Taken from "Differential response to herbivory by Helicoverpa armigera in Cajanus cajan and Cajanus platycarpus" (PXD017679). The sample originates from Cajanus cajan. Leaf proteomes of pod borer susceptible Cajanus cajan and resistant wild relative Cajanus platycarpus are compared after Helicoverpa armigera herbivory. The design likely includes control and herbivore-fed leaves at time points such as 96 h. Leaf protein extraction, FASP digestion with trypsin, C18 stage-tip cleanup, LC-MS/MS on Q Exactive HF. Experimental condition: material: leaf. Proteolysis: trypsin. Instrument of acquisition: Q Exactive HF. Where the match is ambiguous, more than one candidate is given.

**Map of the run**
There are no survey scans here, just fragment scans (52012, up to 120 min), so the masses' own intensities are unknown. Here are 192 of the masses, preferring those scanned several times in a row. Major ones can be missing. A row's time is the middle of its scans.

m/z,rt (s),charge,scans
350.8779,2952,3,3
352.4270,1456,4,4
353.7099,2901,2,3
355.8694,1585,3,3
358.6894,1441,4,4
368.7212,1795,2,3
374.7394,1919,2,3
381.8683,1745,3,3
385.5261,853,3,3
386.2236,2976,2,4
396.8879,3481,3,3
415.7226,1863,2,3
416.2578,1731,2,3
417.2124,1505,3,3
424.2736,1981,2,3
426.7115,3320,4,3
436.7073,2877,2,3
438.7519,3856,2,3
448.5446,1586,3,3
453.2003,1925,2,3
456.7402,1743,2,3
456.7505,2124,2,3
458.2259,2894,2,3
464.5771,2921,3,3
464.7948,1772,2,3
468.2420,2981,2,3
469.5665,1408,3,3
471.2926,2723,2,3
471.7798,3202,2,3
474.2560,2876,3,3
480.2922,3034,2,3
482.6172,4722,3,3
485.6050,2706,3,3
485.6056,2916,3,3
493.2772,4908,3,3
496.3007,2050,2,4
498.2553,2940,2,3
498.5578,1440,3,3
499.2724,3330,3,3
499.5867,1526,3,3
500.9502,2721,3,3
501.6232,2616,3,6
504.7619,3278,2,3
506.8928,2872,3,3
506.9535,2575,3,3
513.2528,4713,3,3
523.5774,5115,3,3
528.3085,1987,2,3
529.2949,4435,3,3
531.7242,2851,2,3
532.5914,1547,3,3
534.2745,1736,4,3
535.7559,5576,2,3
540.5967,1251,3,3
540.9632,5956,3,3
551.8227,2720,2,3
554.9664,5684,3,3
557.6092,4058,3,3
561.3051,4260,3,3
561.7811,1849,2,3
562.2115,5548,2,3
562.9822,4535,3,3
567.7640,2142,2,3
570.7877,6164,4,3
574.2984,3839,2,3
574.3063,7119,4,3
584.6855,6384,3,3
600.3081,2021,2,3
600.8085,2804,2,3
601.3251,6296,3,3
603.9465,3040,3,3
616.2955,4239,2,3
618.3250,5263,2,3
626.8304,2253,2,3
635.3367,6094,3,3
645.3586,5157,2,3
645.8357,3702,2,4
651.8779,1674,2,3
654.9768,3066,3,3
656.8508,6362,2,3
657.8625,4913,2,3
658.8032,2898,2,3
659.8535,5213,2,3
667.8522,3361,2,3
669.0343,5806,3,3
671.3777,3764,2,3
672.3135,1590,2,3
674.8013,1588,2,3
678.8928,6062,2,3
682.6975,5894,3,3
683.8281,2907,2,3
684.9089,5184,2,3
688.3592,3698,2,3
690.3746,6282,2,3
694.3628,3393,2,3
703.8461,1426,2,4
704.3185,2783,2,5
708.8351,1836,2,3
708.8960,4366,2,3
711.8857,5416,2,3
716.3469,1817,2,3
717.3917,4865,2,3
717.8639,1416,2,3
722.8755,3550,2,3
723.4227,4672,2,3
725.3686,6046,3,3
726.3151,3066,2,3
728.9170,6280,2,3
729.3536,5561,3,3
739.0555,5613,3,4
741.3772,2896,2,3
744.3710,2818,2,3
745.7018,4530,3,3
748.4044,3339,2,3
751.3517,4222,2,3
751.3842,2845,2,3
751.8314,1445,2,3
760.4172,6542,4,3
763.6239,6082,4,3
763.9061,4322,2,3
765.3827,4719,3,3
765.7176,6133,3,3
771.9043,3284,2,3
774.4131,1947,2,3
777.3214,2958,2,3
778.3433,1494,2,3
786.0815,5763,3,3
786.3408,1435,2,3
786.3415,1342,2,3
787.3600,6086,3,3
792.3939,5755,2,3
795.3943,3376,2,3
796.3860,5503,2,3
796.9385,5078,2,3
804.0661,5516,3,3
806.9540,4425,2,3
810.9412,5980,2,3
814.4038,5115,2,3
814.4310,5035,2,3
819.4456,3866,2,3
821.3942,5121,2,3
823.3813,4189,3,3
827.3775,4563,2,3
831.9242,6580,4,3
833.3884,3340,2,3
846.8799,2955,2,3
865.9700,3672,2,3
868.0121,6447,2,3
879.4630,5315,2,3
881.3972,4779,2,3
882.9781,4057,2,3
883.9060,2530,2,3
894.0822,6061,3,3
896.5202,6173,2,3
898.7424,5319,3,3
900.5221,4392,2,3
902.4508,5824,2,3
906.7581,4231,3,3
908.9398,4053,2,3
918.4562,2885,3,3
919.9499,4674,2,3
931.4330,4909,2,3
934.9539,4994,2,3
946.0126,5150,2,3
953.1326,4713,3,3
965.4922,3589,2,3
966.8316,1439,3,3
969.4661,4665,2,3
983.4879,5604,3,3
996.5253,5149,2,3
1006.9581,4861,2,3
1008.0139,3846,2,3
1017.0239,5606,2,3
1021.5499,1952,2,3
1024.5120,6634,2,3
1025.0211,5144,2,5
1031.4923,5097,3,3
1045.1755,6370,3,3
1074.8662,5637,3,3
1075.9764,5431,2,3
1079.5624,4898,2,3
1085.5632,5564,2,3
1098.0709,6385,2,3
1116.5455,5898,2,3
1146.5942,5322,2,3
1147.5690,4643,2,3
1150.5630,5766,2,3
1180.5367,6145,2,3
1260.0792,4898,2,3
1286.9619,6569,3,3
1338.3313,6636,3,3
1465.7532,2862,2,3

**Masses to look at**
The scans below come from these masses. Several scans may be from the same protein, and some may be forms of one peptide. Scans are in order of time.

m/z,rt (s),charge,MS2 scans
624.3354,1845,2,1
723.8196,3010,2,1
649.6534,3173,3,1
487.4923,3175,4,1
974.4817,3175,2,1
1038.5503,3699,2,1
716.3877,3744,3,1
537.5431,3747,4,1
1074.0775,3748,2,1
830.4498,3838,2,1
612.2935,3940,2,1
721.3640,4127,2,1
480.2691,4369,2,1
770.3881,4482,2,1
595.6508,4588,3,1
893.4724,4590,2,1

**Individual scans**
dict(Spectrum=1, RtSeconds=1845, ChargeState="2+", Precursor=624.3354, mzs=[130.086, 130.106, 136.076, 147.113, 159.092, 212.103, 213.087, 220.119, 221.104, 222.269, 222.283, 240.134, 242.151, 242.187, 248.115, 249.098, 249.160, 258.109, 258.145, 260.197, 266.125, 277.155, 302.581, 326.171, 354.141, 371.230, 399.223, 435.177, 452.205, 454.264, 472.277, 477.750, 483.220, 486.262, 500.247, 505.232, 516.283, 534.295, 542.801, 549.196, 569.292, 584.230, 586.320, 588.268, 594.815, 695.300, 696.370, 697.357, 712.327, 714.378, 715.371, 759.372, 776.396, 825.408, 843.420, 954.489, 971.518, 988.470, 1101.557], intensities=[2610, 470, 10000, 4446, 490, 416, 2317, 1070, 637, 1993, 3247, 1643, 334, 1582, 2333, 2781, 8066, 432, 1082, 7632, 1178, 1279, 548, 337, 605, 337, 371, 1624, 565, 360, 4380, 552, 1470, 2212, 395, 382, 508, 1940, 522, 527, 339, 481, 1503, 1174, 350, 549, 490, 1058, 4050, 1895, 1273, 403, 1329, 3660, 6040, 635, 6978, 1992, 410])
Assignment: YLKEQNPDIK
Confidence: 99%
From: Cysteine synthase (KK1_045877, A0A151QSJ5)
Fragment ions: y1-NH3 = 130.086 | imm Y = 136.076 | y1 = 147.113 | internal-NP = 212.103 | internal-PD = 213.087 | internal-KE-H2O = 240.134 | y2-H2O = 242.187 | a2 = 249.160 | internal-EQ = 258.109 | internal-KE = 258.145 | y2 = 260.197 | b2 = 277.155 | internal-PDI = 326.171 | internal-LKE = 371.230 | y4-H2O = 454.264 | y4 = 472.277 | y8-NH3++ = 477.750 | y8++ = 486.262 | internal-KEQN = 500.247 | b4-H2O = 516.283 | b4 = 534.295 | y9++ = 542.801 | y5-NH3 = 569.292 | y5 = 586.320 | y6-H2O = 696.370 | y6-NH3 = 697.357 | y6 = 714.378 | b6-NH3 = 759.372 | b6 = 776.396 | y7-H2O = 825.408 | y7 = 843.420 | y8-NH3 = 954.489 | y8 = 971.518 | b8 = 988.470 | b9 = 1101.557

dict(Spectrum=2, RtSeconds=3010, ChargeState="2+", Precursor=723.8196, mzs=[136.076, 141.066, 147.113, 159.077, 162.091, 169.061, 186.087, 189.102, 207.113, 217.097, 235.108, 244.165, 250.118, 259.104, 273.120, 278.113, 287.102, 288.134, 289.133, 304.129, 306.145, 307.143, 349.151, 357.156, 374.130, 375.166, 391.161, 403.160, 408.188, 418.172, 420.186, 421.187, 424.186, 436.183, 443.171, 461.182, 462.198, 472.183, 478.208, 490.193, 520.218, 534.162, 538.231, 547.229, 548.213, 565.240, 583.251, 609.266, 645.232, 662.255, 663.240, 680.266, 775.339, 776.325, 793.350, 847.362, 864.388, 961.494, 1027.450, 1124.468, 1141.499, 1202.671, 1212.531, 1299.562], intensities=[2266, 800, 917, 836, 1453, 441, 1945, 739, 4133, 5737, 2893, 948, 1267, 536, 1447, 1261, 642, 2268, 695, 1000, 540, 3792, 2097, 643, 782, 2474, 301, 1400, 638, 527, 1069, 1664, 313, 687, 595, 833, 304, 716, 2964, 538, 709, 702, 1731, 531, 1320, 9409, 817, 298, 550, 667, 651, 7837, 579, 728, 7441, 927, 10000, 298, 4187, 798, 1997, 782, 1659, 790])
Assignment: FSANYALDSGNC(+57.02)K
Confidence: 99%
From: Outer envelope pore protein 24, chloroplastic (KK1_004884, A0A151TZ14)
Fragment ions: imm Y = 136.076 | internal-SA-H2O = 141.066 | y1 = 147.113 | internal-SA = 159.077 | internal-AN = 186.087 | a2 = 207.113 | b2-H2O = 217.097 | b2 = 235.108 | internal-NY-CO = 250.118 | internal-SGN = 259.104 | internal-SAN = 273.120 | internal-NY = 278.113 | b3-H2O = 288.134 | y2-H2O = 289.133 | b3 = 306.145 | y2 = 307.143 | internal-ANY = 349.151 | internal-DSGN = 374.130 | b4-NH3 = 403.160 | b4 = 420.186 | y3 = 421.187 | y8-NH3++ = 424.186 | internal-SANY = 436.183 | y4-NH3 = 461.182 | y4 = 478.208 | y5-H2O = 547.229 | y5-NH3 = 548.213 | y5 = 565.240 | b5 = 583.251 | y6-H2O = 662.255 | y6-NH3 = 663.240 | y6 = 680.266 | y7-H2O = 775.339 | y7-NH3 = 776.325 | y7 = 793.350 | y8-NH3 = 847.362 | y8 = 864.388 | y9 = 1027.450 | y10-NH3 = 1124.468 | y10 = 1141.499 | y11 = 1212.531 | y12 = 1299.562

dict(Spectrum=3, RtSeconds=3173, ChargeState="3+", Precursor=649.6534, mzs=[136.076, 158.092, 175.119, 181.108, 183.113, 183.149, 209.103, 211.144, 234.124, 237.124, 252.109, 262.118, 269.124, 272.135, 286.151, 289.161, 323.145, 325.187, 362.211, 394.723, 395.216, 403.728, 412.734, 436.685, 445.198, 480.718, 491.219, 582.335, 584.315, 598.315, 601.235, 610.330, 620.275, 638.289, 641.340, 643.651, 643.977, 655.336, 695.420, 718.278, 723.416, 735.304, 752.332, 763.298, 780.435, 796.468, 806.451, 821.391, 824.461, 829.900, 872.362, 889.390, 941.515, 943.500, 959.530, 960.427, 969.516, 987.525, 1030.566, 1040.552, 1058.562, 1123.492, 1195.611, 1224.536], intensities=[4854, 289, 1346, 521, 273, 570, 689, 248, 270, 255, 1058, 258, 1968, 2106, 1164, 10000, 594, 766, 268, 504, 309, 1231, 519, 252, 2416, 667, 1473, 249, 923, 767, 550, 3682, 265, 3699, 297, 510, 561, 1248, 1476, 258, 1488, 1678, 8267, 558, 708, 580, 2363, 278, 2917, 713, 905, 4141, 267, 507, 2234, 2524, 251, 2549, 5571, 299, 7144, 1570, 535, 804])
Assignment: ERPLNLTYAHNFSDNR
Confidence: 99%
From: Outer envelope pore protein 24, chloroplastic (KK1_004884, A0A151TZ14)
Fragment ions: imm Y = 136.076 | y1-NH3 = 158.092 | y1 = 175.119 | internal-AH-CO = 181.108 | internal-PL-CO = 183.149 | internal-AH = 209.103 | internal-PL = 211.144 | internal-NF-CO = 234.124 | internal-HN = 252.109 | internal-NF = 262.118 | b2-NH3 = 269.124 | y2-NH3 = 272.135 | b2 = 286.151 | y2 = 289.161 | internal-AHN = 323.145 | internal-PLN = 325.187 | b6++ = 362.211 | b7-H2O++ = 403.728 | b7++ = 412.734 | y7-NH3++ = 436.685 | y7++ = 445.198 | y8++ = 480.718 | y4 = 491.219 | a5 = 582.335 | b10++ = 598.315 | b5 = 610.330 | y5-H2O = 620.275 | y5 = 638.289 | parent-H2O+++ = 643.651 | parent-NH3+++ = 643.977 | b11++ = 655.336 | a6 = 695.420 | b6 = 723.416 | y6-NH3 = 735.304 | y6 = 752.332 | a7 = 796.468 | b7-H2O = 806.451 | b14-NH3++ = 821.391 | b7 = 824.461 | b14++ = 829.900 | y7-NH3 = 872.362 | y7 = 889.390 | a8 = 959.530 | y8 = 960.427 | b8-H2O = 969.516 | b8 = 987.525 | a9 = 1030.566 | b9-H2O = 1040.552 | b9 = 1058.562 | y9 = 1123.492 | b10 = 1195.611 | y10 = 1224.536

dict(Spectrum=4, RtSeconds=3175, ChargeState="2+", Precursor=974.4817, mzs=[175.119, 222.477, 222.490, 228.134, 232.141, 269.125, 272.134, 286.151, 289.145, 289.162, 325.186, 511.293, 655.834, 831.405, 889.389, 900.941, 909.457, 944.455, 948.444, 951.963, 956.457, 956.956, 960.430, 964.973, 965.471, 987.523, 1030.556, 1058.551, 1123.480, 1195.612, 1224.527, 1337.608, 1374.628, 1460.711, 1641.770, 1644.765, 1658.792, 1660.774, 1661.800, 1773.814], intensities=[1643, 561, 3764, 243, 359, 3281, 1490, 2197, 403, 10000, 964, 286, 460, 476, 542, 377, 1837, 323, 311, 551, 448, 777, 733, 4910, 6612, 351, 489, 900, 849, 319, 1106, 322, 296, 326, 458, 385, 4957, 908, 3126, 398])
Assignment: ERPLNLTYAHNFSDNR picked at isotope +1
Confidence: 99%
From: Outer envelope pore protein 24, chloroplastic (KK1_004884, A0A151TZ14)
Fragment ions: y1 = 175.119 | internal-LN = 228.134 | b2-NH3 = 269.125 | y2-NH3 = 272.134 | b2 = 286.151 | y2 = 289.162 | internal-PLN = 325.186 | y14++ = 831.405 | y7 = 889.389 | y15-NH3++ = 900.941 | y15++ = 909.457 | y8 = 960.430 | parent-H2O++ = 964.973 | parent-NH3++ = 965.471 | b8 = 987.523 | b9 = 1058.551 | y9 = 1123.480 | b10 = 1195.612 | y10 = 1224.527 | y11 = 1337.608 | b14-NH3 = 1641.770 | y14-NH3 = 1644.765 | b14 = 1658.792 | y14 = 1661.800

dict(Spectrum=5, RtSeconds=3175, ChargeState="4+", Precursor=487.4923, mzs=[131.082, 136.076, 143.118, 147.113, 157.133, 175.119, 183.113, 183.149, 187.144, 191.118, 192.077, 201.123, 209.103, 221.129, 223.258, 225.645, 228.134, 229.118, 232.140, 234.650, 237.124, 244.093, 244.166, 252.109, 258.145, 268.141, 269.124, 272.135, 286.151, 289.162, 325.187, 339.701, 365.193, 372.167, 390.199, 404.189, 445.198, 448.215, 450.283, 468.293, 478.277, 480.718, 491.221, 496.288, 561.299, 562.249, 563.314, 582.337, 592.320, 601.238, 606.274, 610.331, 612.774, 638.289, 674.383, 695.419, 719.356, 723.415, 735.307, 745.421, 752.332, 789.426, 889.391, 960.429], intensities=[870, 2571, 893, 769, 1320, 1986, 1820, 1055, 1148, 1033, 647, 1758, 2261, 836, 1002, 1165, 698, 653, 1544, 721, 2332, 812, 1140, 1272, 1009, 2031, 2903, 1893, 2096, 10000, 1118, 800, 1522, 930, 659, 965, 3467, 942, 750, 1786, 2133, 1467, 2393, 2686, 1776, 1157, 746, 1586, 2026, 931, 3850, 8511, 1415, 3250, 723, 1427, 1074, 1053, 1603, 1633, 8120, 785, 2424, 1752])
Same neutral mass as scan 3, in a different charge state and at about the same time. Shared peaks include that scan's y2, y4, y5, y6, y7, y7++, y8 and y8++.
Assignment: ERPLNLTYAHNFSDNR
Confidence: 99%
From: Outer envelope pore protein 24, chloroplastic (KK1_004884, A0A151TZ14)
Fragment ions: imm Y = 136.076 | y1 = 175.119 | internal-AH = 209.103 | internal-LN = 228.134 | internal-HN = 252.109 | b2-H2O = 268.141 | b2-NH3 = 269.124 | y2-NH3 = 272.135 | b2 = 286.151 | y2 = 289.162 | internal-PLN = 325.187 | b3-H2O = 365.193 | internal-YAH = 372.167 | y3 = 404.189 | y7++ = 445.198 | a4 = 468.293 | b4-H2O = 478.277 | y8++ = 480.718 | y4 = 491.221 | b4 = 496.288 | y9++ = 562.249 | a5 = 582.337 | b5-H2O = 592.320 | b5 = 610.331 | y10++ = 612.774 | y5 = 638.289 | a6 = 695.419 | b6 = 723.415 | y6-NH3 = 735.307 | y6 = 752.332 | y7 = 889.391 | y8 = 960.429
Likely also present: EVALLTDGR (2+, m/z 487.27): b2 = 229.118 | y2 = 232.140 | y4 = 448.215 | y5 = 561.299 | y6 = 674.383 | y7 = 745.421

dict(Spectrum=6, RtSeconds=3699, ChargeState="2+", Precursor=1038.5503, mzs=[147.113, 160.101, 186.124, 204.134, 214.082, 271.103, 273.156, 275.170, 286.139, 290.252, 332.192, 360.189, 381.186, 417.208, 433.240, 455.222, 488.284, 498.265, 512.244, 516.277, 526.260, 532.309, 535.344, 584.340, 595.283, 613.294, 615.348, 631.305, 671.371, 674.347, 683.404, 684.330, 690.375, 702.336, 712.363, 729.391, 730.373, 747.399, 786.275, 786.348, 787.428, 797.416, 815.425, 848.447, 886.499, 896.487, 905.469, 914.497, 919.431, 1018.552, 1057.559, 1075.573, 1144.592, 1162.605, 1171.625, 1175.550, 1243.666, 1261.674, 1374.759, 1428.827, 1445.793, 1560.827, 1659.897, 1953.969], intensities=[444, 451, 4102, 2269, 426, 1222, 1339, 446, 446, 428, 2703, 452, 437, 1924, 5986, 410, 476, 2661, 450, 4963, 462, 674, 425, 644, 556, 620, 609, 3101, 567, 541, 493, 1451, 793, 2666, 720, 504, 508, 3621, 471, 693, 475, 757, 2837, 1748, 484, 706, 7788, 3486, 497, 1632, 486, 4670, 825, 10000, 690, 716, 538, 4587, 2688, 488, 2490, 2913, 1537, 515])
Assignment: GSSGKVDALVSGIGTGGTVTGAGK
Confidence: 99%
From: Cysteine synthase (KK1_045877, A0A151QSJ5)
Fragment ions: y1 = 147.113 | y2-H2O = 186.124 | y2 = 204.134 | b3-H2O = 214.082 | b4-H2O = 271.103 | internal-SGK = 273.156 | y3 = 275.170 | internal-VDA = 286.139 | y4 = 332.192 | internal-SSGK = 360.189 | b5 = 417.208 | y5 = 433.240 | a6 = 488.284 | b6-H2O = 498.265 | b6 = 516.277 | y6 = 532.309 | b7-H2O = 613.294 | y7-H2O = 615.348 | b7 = 631.305 | a8 = 674.347 | b8-H2O = 684.330 | y8 = 690.375 | b8 = 702.336 | y9-H2O = 729.391 | y9-NH3 = 730.373 | y9 = 747.399 | a9 = 787.428 | b9-H2O = 797.416 | b9 = 815.425 | y10 = 848.447 | a10 = 886.499 | b10-H2O = 896.487 | y11 = 905.469 | b10 = 914.497 | y12 = 1018.552 | y13-H2O = 1057.559 | y13 = 1075.573 | y14-H2O = 1144.592 | y14 = 1162.605 | b13 = 1171.625 | y15-H2O = 1243.666 | y15 = 1261.674 | y16 = 1374.759 | y17 = 1445.793 | y18 = 1560.827 | y19 = 1659.897

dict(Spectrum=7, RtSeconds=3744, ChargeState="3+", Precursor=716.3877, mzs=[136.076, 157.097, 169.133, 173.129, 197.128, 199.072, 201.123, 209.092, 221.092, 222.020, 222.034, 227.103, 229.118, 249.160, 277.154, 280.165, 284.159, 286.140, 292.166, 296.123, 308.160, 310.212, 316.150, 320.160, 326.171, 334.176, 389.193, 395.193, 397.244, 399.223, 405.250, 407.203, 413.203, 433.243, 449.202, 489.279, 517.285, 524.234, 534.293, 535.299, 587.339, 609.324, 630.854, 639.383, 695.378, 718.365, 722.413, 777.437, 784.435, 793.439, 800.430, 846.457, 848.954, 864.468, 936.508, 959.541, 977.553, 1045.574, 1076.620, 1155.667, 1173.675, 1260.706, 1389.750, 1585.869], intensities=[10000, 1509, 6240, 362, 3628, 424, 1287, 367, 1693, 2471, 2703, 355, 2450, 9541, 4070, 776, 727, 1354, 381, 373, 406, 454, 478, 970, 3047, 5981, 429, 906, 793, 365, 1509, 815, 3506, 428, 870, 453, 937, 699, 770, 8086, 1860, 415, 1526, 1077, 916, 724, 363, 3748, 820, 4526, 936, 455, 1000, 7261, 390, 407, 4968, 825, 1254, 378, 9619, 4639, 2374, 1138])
Assignment: LYGVEPVESPVLSGGKPGPHK
Confidence: 99%
From: Cysteine synthase (KK1_045877, A0A151QSJ5)
Fragment ions: imm Y = 136.076 | internal-GV = 157.097 | internal-PV-CO = 169.133 | internal-LS-CO = 173.129 | internal-PV = 197.128 | internal-LS = 201.123 | internal-EP-H2O = 209.092 | internal-YG = 221.092 | internal-EP = 227.103 | internal-VE = 229.118 | a2 = 249.160 | b2 = 277.154 | internal-SPV = 284.159 | internal-GVE = 286.140 | internal-VEP-H2O = 308.160 | internal-PVL = 310.212 | internal-VES = 316.150 | internal-YGV = 320.160 | internal-VEP = 326.171 | b3 = 334.176 | internal-PGPH = 389.193 | internal-SPVL = 397.244 | a4 = 405.250 | internal-PVES = 413.203 | b4 = 433.243 | internal-YGVE = 449.202 | y10++ = 489.279 | y5 = 535.299 | y12++ = 587.339 | internal-PVESPV = 609.324 | y13++ = 630.854 | y14++ = 695.378 | y8 = 777.437 | y16-H2O++ = 784.435 | y16++ = 793.439 | y9-H2O = 846.457 | y17-H2O++ = 848.954 | y9 = 864.468 | y10-H2O = 959.541 | y10 = 977.553 | y11 = 1076.620 | y12-H2O = 1155.667 | y12 = 1173.675 | y13 = 1260.706 | y14 = 1389.750 | y16 = 1585.869

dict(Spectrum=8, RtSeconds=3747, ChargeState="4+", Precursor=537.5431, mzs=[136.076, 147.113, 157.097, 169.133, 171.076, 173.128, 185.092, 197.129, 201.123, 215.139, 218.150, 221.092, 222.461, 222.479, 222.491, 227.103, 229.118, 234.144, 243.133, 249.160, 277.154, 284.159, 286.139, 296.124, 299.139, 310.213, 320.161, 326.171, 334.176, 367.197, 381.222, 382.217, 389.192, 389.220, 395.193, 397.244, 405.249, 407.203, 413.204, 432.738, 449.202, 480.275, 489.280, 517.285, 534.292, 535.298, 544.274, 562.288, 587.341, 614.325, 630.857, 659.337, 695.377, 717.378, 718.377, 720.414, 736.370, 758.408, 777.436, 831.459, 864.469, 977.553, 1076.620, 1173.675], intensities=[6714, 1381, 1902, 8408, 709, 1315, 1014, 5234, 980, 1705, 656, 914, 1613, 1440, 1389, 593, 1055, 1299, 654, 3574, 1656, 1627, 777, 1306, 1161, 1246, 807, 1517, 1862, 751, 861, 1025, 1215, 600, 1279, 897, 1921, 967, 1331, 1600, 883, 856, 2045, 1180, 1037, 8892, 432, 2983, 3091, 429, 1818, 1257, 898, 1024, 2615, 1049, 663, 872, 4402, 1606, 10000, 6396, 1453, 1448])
Same neutral mass as scan 7, at another charge and at about the same time. The peaks in common include that scan's y9, y10, y10++, y11, y12, y12++, y13++ and y14++.
Assignment: LYGVEPVESPVLSGGKPGPHK
Confidence: 99%
From: Cysteine synthase (KK1_045877, A0A151QSJ5)
Fragment ions: imm Y = 136.076 | y1 = 147.113 | internal-GV = 157.097 | internal-PV-CO = 169.133 | internal-LS-CO = 173.128 | internal-SP = 185.092 | internal-PV = 197.129 | internal-LS = 201.123 | internal-YG = 221.092 | internal-EP = 227.103 | internal-VE = 229.118 | a2 = 249.160 | b2 = 277.154 | internal-SPV = 284.159 | internal-GVE = 286.139 | internal-PVL = 310.213 | internal-YGV = 320.161 | internal-VEP = 326.171 | b3 = 334.176 | y3 = 381.222 | internal-PGPH = 389.192 | y8++ = 389.220 | internal-SPVL = 397.244 | internal-PVES = 413.204 | y9++ = 432.738 | internal-YGVE = 449.202 | y10-H2O++ = 480.275 | y10++ = 489.280 | a5 = 534.292 | y5 = 535.298 | b5-H2O = 544.274 | b5 = 562.288 | y12++ = 587.341 | y13++ = 630.857 | b6 = 659.337 | y14++ = 695.377 | y7 = 720.414 | b7 = 758.408 | y8 = 777.436 | y9 = 864.469 | y10 = 977.553 | y11 = 1076.620 | y12 = 1173.675

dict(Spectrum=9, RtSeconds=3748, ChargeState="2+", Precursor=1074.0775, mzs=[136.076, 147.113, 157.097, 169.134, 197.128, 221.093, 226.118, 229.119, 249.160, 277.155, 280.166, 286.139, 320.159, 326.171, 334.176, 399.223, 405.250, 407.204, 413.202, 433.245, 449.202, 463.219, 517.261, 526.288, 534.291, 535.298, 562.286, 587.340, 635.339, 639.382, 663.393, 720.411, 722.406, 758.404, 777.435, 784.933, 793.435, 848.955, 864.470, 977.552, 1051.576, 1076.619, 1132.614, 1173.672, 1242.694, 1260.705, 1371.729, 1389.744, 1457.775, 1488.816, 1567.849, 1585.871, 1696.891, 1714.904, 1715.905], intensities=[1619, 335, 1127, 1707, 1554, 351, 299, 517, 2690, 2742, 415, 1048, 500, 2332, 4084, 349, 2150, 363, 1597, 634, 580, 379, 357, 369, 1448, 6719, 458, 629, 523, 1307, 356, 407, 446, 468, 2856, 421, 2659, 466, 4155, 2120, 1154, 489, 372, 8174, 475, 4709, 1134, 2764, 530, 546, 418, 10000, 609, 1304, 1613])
Same neutral mass as scan 7, in a different charge state and at about the same time. Shared peaks include that scan's y10, y11, y12, y12++, y13, y14, y16 and y16++.
Assignment: LYGVEPVESPVLSGGKPGPHK
Confidence: 99%
From: Cysteine synthase (KK1_045877, A0A151QSJ5)
Fragment ions: imm Y = 136.076 | y1 = 147.113 | internal-GV = 157.097 | internal-PV-CO = 169.134 | internal-PV = 197.128 | internal-YG = 221.093 | internal-VE = 229.119 | a2 = 249.160 | b2 = 277.155 | internal-GVE = 286.139 | internal-YGV = 320.159 | internal-VEP = 326.171 | b3 = 334.176 | a4 = 405.250 | internal-PVES = 413.202 | b4 = 433.245 | internal-YGVE = 449.202 | a5 = 534.291 | y5 = 535.298 | b5 = 562.286 | y12++ = 587.340 | y6 = 663.393 | y7 = 720.411 | b7 = 758.404 | y8 = 777.435 | y16++ = 793.435 | y17-H2O++ = 848.955 | y9 = 864.470 | y10 = 977.552 | y11 = 1076.619 | y12 = 1173.672 | y13-H2O = 1242.694 | y13 = 1260.705 | y14-H2O = 1371.729 | y14 = 1389.744 | y15 = 1488.816 | y16-H2O = 1567.849 | y16 = 1585.871 | y17-H2O = 1696.891 | y17 = 1714.904 | y17 isotope = 1715.905

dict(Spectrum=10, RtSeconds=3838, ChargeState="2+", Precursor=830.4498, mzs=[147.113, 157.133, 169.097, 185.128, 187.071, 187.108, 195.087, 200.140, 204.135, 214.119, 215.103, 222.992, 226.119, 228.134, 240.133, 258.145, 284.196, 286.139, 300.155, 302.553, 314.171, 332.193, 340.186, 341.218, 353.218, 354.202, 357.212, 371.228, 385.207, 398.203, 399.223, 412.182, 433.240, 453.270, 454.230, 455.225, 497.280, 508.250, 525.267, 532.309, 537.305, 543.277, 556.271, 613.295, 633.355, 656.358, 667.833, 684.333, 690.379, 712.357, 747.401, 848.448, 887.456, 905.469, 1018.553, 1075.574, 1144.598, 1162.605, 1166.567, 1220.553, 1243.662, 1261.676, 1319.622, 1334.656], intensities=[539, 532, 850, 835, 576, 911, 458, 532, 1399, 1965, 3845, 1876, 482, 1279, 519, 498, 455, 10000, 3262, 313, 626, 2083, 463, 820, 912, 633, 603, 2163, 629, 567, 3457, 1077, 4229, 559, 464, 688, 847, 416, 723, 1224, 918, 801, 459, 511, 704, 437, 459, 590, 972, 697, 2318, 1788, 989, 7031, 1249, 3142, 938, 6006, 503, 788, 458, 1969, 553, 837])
Compared with scan 6, this peptide measures about 416.20 Da lighter. Shared peaks include scan 6's y8, y9, y10, y11, y12, y13, y14 and y15. Shifted by that mass: that scan's b7 to 215.103 (b2 here), b8 to 286.139 (b3 here), b9 to 399.223 (b4 here).
Assignment: VDALVSGIGTGGTVTGAGK
Confidence: 95%
From: Cysteine synthase (KK1_045877, A0A151QSJ5)
Fragment ions: y1 = 147.113 | internal-AL-CO = 157.133 | internal-AL = 185.128 | internal-DA = 187.071 | a2 = 187.108 | y2 = 204.135 | b2 = 215.103 | internal-GIG = 228.134 | a3 = 258.145 | internal-ALV = 284.196 | b3 = 286.139 | internal-DAL = 300.155 | y4 = 332.193 | internal-LVSG = 357.212 | a4 = 371.228 | b4 = 399.223 | y5 = 433.240 | y6 = 532.309 | y7 = 633.355 | y8 = 690.379 | y9 = 747.401 | y10 = 848.448 | y11-H2O = 887.456 | y11 = 905.469 | y12 = 1018.553 | y13 = 1075.574 | y14-H2O = 1144.598 | y14 = 1162.605 | y15-H2O = 1243.662 | y15 = 1261.676

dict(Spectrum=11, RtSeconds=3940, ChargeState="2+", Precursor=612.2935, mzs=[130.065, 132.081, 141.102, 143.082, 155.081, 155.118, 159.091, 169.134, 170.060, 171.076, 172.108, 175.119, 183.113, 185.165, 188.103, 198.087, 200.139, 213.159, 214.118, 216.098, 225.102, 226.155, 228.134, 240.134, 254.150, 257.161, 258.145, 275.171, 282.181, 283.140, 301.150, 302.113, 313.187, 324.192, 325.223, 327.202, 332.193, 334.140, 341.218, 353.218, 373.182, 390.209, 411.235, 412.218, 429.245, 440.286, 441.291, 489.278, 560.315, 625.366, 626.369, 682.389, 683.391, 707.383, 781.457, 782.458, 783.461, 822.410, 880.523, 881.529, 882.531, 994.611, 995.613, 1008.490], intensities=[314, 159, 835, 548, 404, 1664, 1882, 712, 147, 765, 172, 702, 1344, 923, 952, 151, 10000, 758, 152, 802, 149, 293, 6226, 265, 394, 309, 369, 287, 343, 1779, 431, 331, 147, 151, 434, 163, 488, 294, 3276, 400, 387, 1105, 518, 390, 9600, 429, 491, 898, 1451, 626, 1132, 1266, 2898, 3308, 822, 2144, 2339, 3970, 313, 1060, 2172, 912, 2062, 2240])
Assignment: NTWDFAVSQR
Confidence: 99%
From: Outer envelope pore protein 24, chloroplastic (KK1_004884, A0A151TZ14)
Fragment ions: imm W = 159.091 | y1 = 175.119 | a2 = 188.103 | b2-H2O = 198.087 | b2 = 216.098 | internal-AVS-H2O = 240.134 | internal-AVS = 258.145 | internal-DFA = 334.140 | y3-NH3 = 373.182 | y3 = 390.209 | y4 = 489.278 | y5 = 560.315 | y6 = 707.383 | y7 = 822.410 | y8 = 1008.490
Likely also present: NIIVVGPVPGQK (2+, m/z 610.87): b2 = 228.134 | y2 = 275.171 | y3 = 332.193 | b3 = 341.218 | y4 = 429.245 | b4 = 440.286 | y6 = 625.366 | y7 = 682.389 | y8 = 781.457 | y9 = 880.523

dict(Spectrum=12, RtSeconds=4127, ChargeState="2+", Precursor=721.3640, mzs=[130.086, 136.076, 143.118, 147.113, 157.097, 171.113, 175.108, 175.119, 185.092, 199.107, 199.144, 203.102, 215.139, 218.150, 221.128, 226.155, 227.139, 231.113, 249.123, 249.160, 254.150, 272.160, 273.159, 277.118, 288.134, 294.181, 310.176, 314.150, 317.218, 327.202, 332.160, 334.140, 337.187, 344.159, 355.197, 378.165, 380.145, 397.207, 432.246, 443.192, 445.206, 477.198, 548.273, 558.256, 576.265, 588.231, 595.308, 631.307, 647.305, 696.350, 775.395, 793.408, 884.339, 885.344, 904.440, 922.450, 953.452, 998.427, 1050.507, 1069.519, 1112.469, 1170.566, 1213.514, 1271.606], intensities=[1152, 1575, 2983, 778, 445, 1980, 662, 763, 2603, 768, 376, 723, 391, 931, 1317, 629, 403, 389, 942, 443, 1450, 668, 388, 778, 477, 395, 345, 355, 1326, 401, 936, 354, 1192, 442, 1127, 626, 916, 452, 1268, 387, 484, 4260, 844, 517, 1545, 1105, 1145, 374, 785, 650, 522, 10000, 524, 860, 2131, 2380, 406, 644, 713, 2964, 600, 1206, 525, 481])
Assignment: GLTTFEPTYDVAK
Confidence: 99%
From: Outer envelope pore protein 24, chloroplastic (KK1_004884, A0A151TZ14)
Fragment ions: y1-NH3 = 130.086 | imm Y = 136.076 | a2 = 143.118 | y1 = 147.113 | b2 = 171.113 | internal-TT-CO = 175.108 | internal-TT-H2O = 185.092 | internal-PT = 199.107 | internal-TT = 203.102 | internal-LT = 215.139 | y2 = 218.150 | internal-TF-CO = 221.128 | internal-TF-H2O = 231.113 | internal-TF = 249.123 | b3-H2O = 254.150 | b3 = 272.160 | internal-FE = 277.118 | y3 = 317.218 | b4-H2O = 355.197 | internal-TFE = 378.165 | internal-TYD = 380.145 | y7++ = 397.207 | y4 = 432.246 | internal-PTYD = 477.198 | internal-PTYDV = 576.265 | y5 = 595.308 | b6-H2O = 631.307 | internal-PTYDVA = 647.305 | y6 = 696.350 | y7-H2O = 775.395 | y7 = 793.408 | y8-H2O = 904.440 | y8 = 922.450 | y9 = 1069.519 | y10 = 1170.566 | y11 = 1271.606

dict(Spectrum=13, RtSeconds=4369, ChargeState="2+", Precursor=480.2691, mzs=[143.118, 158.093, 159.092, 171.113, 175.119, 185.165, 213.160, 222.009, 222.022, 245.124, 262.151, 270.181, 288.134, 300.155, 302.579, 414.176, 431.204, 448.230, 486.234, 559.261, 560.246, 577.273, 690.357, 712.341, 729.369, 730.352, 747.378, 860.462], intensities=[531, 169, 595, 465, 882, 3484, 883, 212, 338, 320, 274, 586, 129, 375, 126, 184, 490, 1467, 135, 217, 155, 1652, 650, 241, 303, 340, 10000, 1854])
Assignment: VLGLEWSR
Confidence: 99%
From: Outer envelope pore protein 24, chloroplastic (KK1_004884, A0A151TZ14)
Fragment ions: internal-LG-CO = 143.118 | y1-NH3 = 158.093 | imm W = 159.092 | internal-LG = 171.113 | y1 = 175.119 | a2 = 185.165 | b2 = 213.160 | y2-NH3 = 245.124 | y2 = 262.151 | b3 = 270.181 | internal-GLE = 300.155 | y3-NH3 = 431.204 | y3 = 448.230 | internal-GLEW = 486.234 | y4-H2O = 559.261 | y4-NH3 = 560.246 | y4 = 577.273 | y5 = 690.357 | y6-H2O = 729.369 | y6-NH3 = 730.352 | y6 = 747.378 | y7 = 860.462

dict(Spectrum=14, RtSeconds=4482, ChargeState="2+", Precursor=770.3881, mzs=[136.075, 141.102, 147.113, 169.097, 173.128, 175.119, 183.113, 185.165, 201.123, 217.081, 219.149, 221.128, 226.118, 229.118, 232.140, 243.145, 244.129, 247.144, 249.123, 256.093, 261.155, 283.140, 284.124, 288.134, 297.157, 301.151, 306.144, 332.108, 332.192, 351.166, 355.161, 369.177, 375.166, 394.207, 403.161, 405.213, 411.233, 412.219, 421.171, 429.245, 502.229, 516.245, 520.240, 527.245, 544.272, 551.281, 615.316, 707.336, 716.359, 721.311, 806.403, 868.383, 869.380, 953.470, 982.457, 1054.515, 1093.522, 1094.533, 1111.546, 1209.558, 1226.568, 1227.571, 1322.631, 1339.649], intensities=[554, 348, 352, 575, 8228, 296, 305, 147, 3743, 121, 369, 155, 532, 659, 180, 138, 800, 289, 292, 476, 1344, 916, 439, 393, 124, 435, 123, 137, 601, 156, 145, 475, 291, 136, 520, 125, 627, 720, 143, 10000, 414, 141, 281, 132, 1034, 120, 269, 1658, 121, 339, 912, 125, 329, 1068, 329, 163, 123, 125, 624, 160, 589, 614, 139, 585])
Assignment: TVLDGTFVYDPANK
Confidence: 99%
From: Outer envelope pore protein 24, chloroplastic (KK1_004884, A0A151TZ14)
Fragment ions: imm Y = 136.075 | internal-PA-CO = 141.102 | y1 = 147.113 | internal-PA = 169.097 | a2 = 173.128 | b2-H2O = 183.113 | b2 = 201.123 | internal-FV-CO = 219.149 | internal-TF-CO = 221.128 | internal-LD = 229.118 | y2-H2O = 243.145 | y2-NH3 = 244.129 | internal-FV = 247.144 | internal-TF = 249.123 | y2 = 261.155 | internal-PAN = 283.140 | internal-DPA = 284.124 | internal-GTF-H2O = 288.134 | internal-GTF = 306.144 | y3 = 332.192 | internal-GTFV = 405.213 | y4-H2O = 411.233 | y4-NH3 = 412.219 | internal-DGTF = 421.171 | y4 = 429.245 | y5-NH3 = 527.245 | y5 = 544.272 | y6 = 707.336 | b7-H2O = 716.359 | y7 = 806.403 | y8 = 953.470 | y9 = 1054.515 | b10-H2O = 1093.522 | b10-H2O isotope = 1094.533 | y11 = 1226.568 | y11 isotope = 1227.571 | y12-NH3 = 1322.631 | y12 = 1339.649

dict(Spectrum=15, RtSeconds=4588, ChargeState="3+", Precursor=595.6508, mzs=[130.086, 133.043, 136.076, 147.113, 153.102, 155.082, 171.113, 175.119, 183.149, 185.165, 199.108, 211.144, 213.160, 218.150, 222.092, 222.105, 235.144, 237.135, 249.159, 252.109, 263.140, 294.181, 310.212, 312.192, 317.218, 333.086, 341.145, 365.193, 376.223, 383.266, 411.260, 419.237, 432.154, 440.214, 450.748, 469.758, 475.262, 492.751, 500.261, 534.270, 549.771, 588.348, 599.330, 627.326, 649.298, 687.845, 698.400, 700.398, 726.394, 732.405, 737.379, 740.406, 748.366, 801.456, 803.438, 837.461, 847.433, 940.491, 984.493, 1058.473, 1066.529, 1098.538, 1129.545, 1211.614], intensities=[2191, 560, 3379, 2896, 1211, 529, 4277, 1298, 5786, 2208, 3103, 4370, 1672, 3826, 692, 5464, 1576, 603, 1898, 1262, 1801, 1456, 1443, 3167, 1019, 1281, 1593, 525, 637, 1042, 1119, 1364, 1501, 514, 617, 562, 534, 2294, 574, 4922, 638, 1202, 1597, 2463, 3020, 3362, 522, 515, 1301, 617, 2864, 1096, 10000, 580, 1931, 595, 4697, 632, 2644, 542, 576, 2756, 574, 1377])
Assignment: TPLVYLNHVVDGC(+57.02)VAK
Confidence: 99%
From: Cysteine synthase (KK1_045877, A0A151QSJ5)
Fragment ions: y1-NH3 = 130.086 | imm C(cam) = 133.043 | imm Y = 136.076 | y1 = 147.113 | a2 = 171.113 | internal-PL-CO = 183.149 | internal-LV-CO = 185.165 | b2 = 199.108 | internal-PL = 211.144 | internal-LV = 213.160 | y2 = 218.150 | internal-VY-CO = 235.144 | internal-HV = 237.135 | internal-NH = 252.109 | internal-VY = 263.140 | b3-H2O = 294.181 | internal-PLV = 310.212 | b3 = 312.192 | y3 = 317.218 | internal-DGC(+57.02) = 333.086 | internal-LNH = 365.193 | internal-LVY = 376.223 | a4 = 383.266 | b4 = 411.260 | internal-VDGC(+57.02) = 432.154 | b8++ = 469.758 | y9++ = 492.751 | y5 = 534.270 | y10++ = 549.771 | y6 = 649.298 | y12++ = 687.845 | internal-PLVYLN = 700.398 | y13++ = 737.379 | y7 = 748.366 | b7 = 801.456 | y8 = 847.433 | y9 = 984.493 | y10 = 1098.538 | y11 = 1211.614

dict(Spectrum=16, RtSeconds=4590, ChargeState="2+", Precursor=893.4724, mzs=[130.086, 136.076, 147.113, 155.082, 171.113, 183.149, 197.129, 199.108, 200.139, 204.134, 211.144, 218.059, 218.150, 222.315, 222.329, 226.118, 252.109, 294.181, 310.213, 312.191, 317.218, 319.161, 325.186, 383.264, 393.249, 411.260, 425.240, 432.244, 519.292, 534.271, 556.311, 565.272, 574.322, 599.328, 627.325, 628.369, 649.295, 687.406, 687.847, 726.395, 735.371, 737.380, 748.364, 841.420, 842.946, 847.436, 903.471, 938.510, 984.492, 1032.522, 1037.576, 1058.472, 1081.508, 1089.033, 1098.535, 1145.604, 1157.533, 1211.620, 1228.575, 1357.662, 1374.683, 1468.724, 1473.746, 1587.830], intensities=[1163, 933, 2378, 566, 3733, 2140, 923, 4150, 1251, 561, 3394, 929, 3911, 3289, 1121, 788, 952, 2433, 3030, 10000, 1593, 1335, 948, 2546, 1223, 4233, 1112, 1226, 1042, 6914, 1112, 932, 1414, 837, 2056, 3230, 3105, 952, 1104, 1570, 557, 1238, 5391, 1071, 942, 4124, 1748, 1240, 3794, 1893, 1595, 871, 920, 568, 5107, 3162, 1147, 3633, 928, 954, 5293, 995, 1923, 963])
Assignment: TPLVYLNHVVDGC(+57.02)VAK picked at isotope +1
Confidence: 99%
From: Cysteine synthase (KK1_045877, A0A151QSJ5)
Fragment ions: y1-NH3 = 130.086 | imm Y = 136.076 | y1 = 147.113 | a2 = 171.113 | internal-PL-CO = 183.149 | b2 = 199.108 | y2-H2O = 200.139 | internal-PL = 211.144 | internal-GC(+57.02) = 218.059 | y2 = 218.150 | internal-NH = 252.109 | b3-H2O = 294.181 | internal-PLV = 310.213 | b3 = 312.191 | y3 = 317.218 | a4 = 383.264 | b4-H2O = 393.249 | b4 = 411.260 | b9++ = 519.292 | y5 = 534.271 | b5-H2O = 556.311 | b5 = 574.322 | y6 = 649.295 | b6 = 687.406 | y12++ = 687.847 | y13++ = 737.380 | y7 = 748.364 | y8 = 847.436 | b8 = 938.510 | y9 = 984.492 | b9 = 1037.576 | y10-NH3 = 1081.508 | y10 = 1098.535 | y11 = 1211.620 | y12-NH3 = 1357.662 | y12 = 1374.683 | b13 = 1468.724 | y13 = 1473.746

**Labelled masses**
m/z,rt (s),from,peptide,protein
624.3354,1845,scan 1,YLKEQNPDIK,Cysteine synthase (A0A151QSJ5)
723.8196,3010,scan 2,FSANYALDSGNC(+57.02)K,"Outer envelope pore protein 24, chloroplastic (A0A151TZ14)"
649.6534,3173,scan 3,ERPLNLTYAHNFSDNR,"Outer envelope pore protein 24, chloroplastic (A0A151TZ14)"
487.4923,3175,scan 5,ERPLNLTYAHNFSDNR,"Outer envelope pore protein 24, chloroplastic (A0A151TZ14)"
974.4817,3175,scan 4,ERPLNLTYAHNFSDNR picked at isotope +1,"Outer envelope pore protein 24, chloroplastic (A0A151TZ14)"
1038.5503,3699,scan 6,GSSGKVDALVSGIGTGGTVTGAGK,Cysteine synthase (A0A151QSJ5)
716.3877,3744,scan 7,LYGVEPVESPVLSGGKPGPHK,Cysteine synthase (A0A151QSJ5)
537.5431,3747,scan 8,LYGVEPVESPVLSGGKPGPHK,Cysteine synthase (A0A151QSJ5)
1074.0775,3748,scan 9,LYGVEPVESPVLSGGKPGPHK,Cysteine synthase (A0A151QSJ5)
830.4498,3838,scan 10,VDALVSGIGTGGTVTGAGK,Cysteine synthase (A0A151QSJ5)
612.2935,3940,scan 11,NTWDFAVSQR,"Outer envelope pore protein 24, chloroplastic (A0A151TZ14)"
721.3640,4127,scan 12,GLTTFEPTYDVAK,"Outer envelope pore protein 24, chloroplastic (A0A151TZ14)"
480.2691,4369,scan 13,VLGLEWSR,"Outer envelope pore protein 24, chloroplastic (A0A151TZ14)"
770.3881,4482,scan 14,TVLDGTFVYDPANK,"Outer envelope pore protein 24, chloroplastic (A0A151TZ14)"
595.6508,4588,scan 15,TPLVYLNHVVDGC(+57.02)VAK,Cysteine synthase (A0A151QSJ5)
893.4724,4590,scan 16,TPLVYLNHVVDGC(+57.02)VAK picked at isotope +1,Cysteine synthase (A0A151QSJ5)

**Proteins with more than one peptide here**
- Scans 1, 6, 7, 8, 9, 10, 15 and 16: 5 peptides of Cysteine synthase (KK1_045877, A0A151QSJ5). These scans cover residues 19-34 and 171-225 of its 325 residues.
- Scans 2, 3, 4, 5, 11, 12, 13 and 14: 6 peptides of Outer envelope pore protein 24, chloroplastic (KK1_004884, A0A151TZ14). These scans cover residues 8-50, 59-81 and 98-105 of its 139 residues.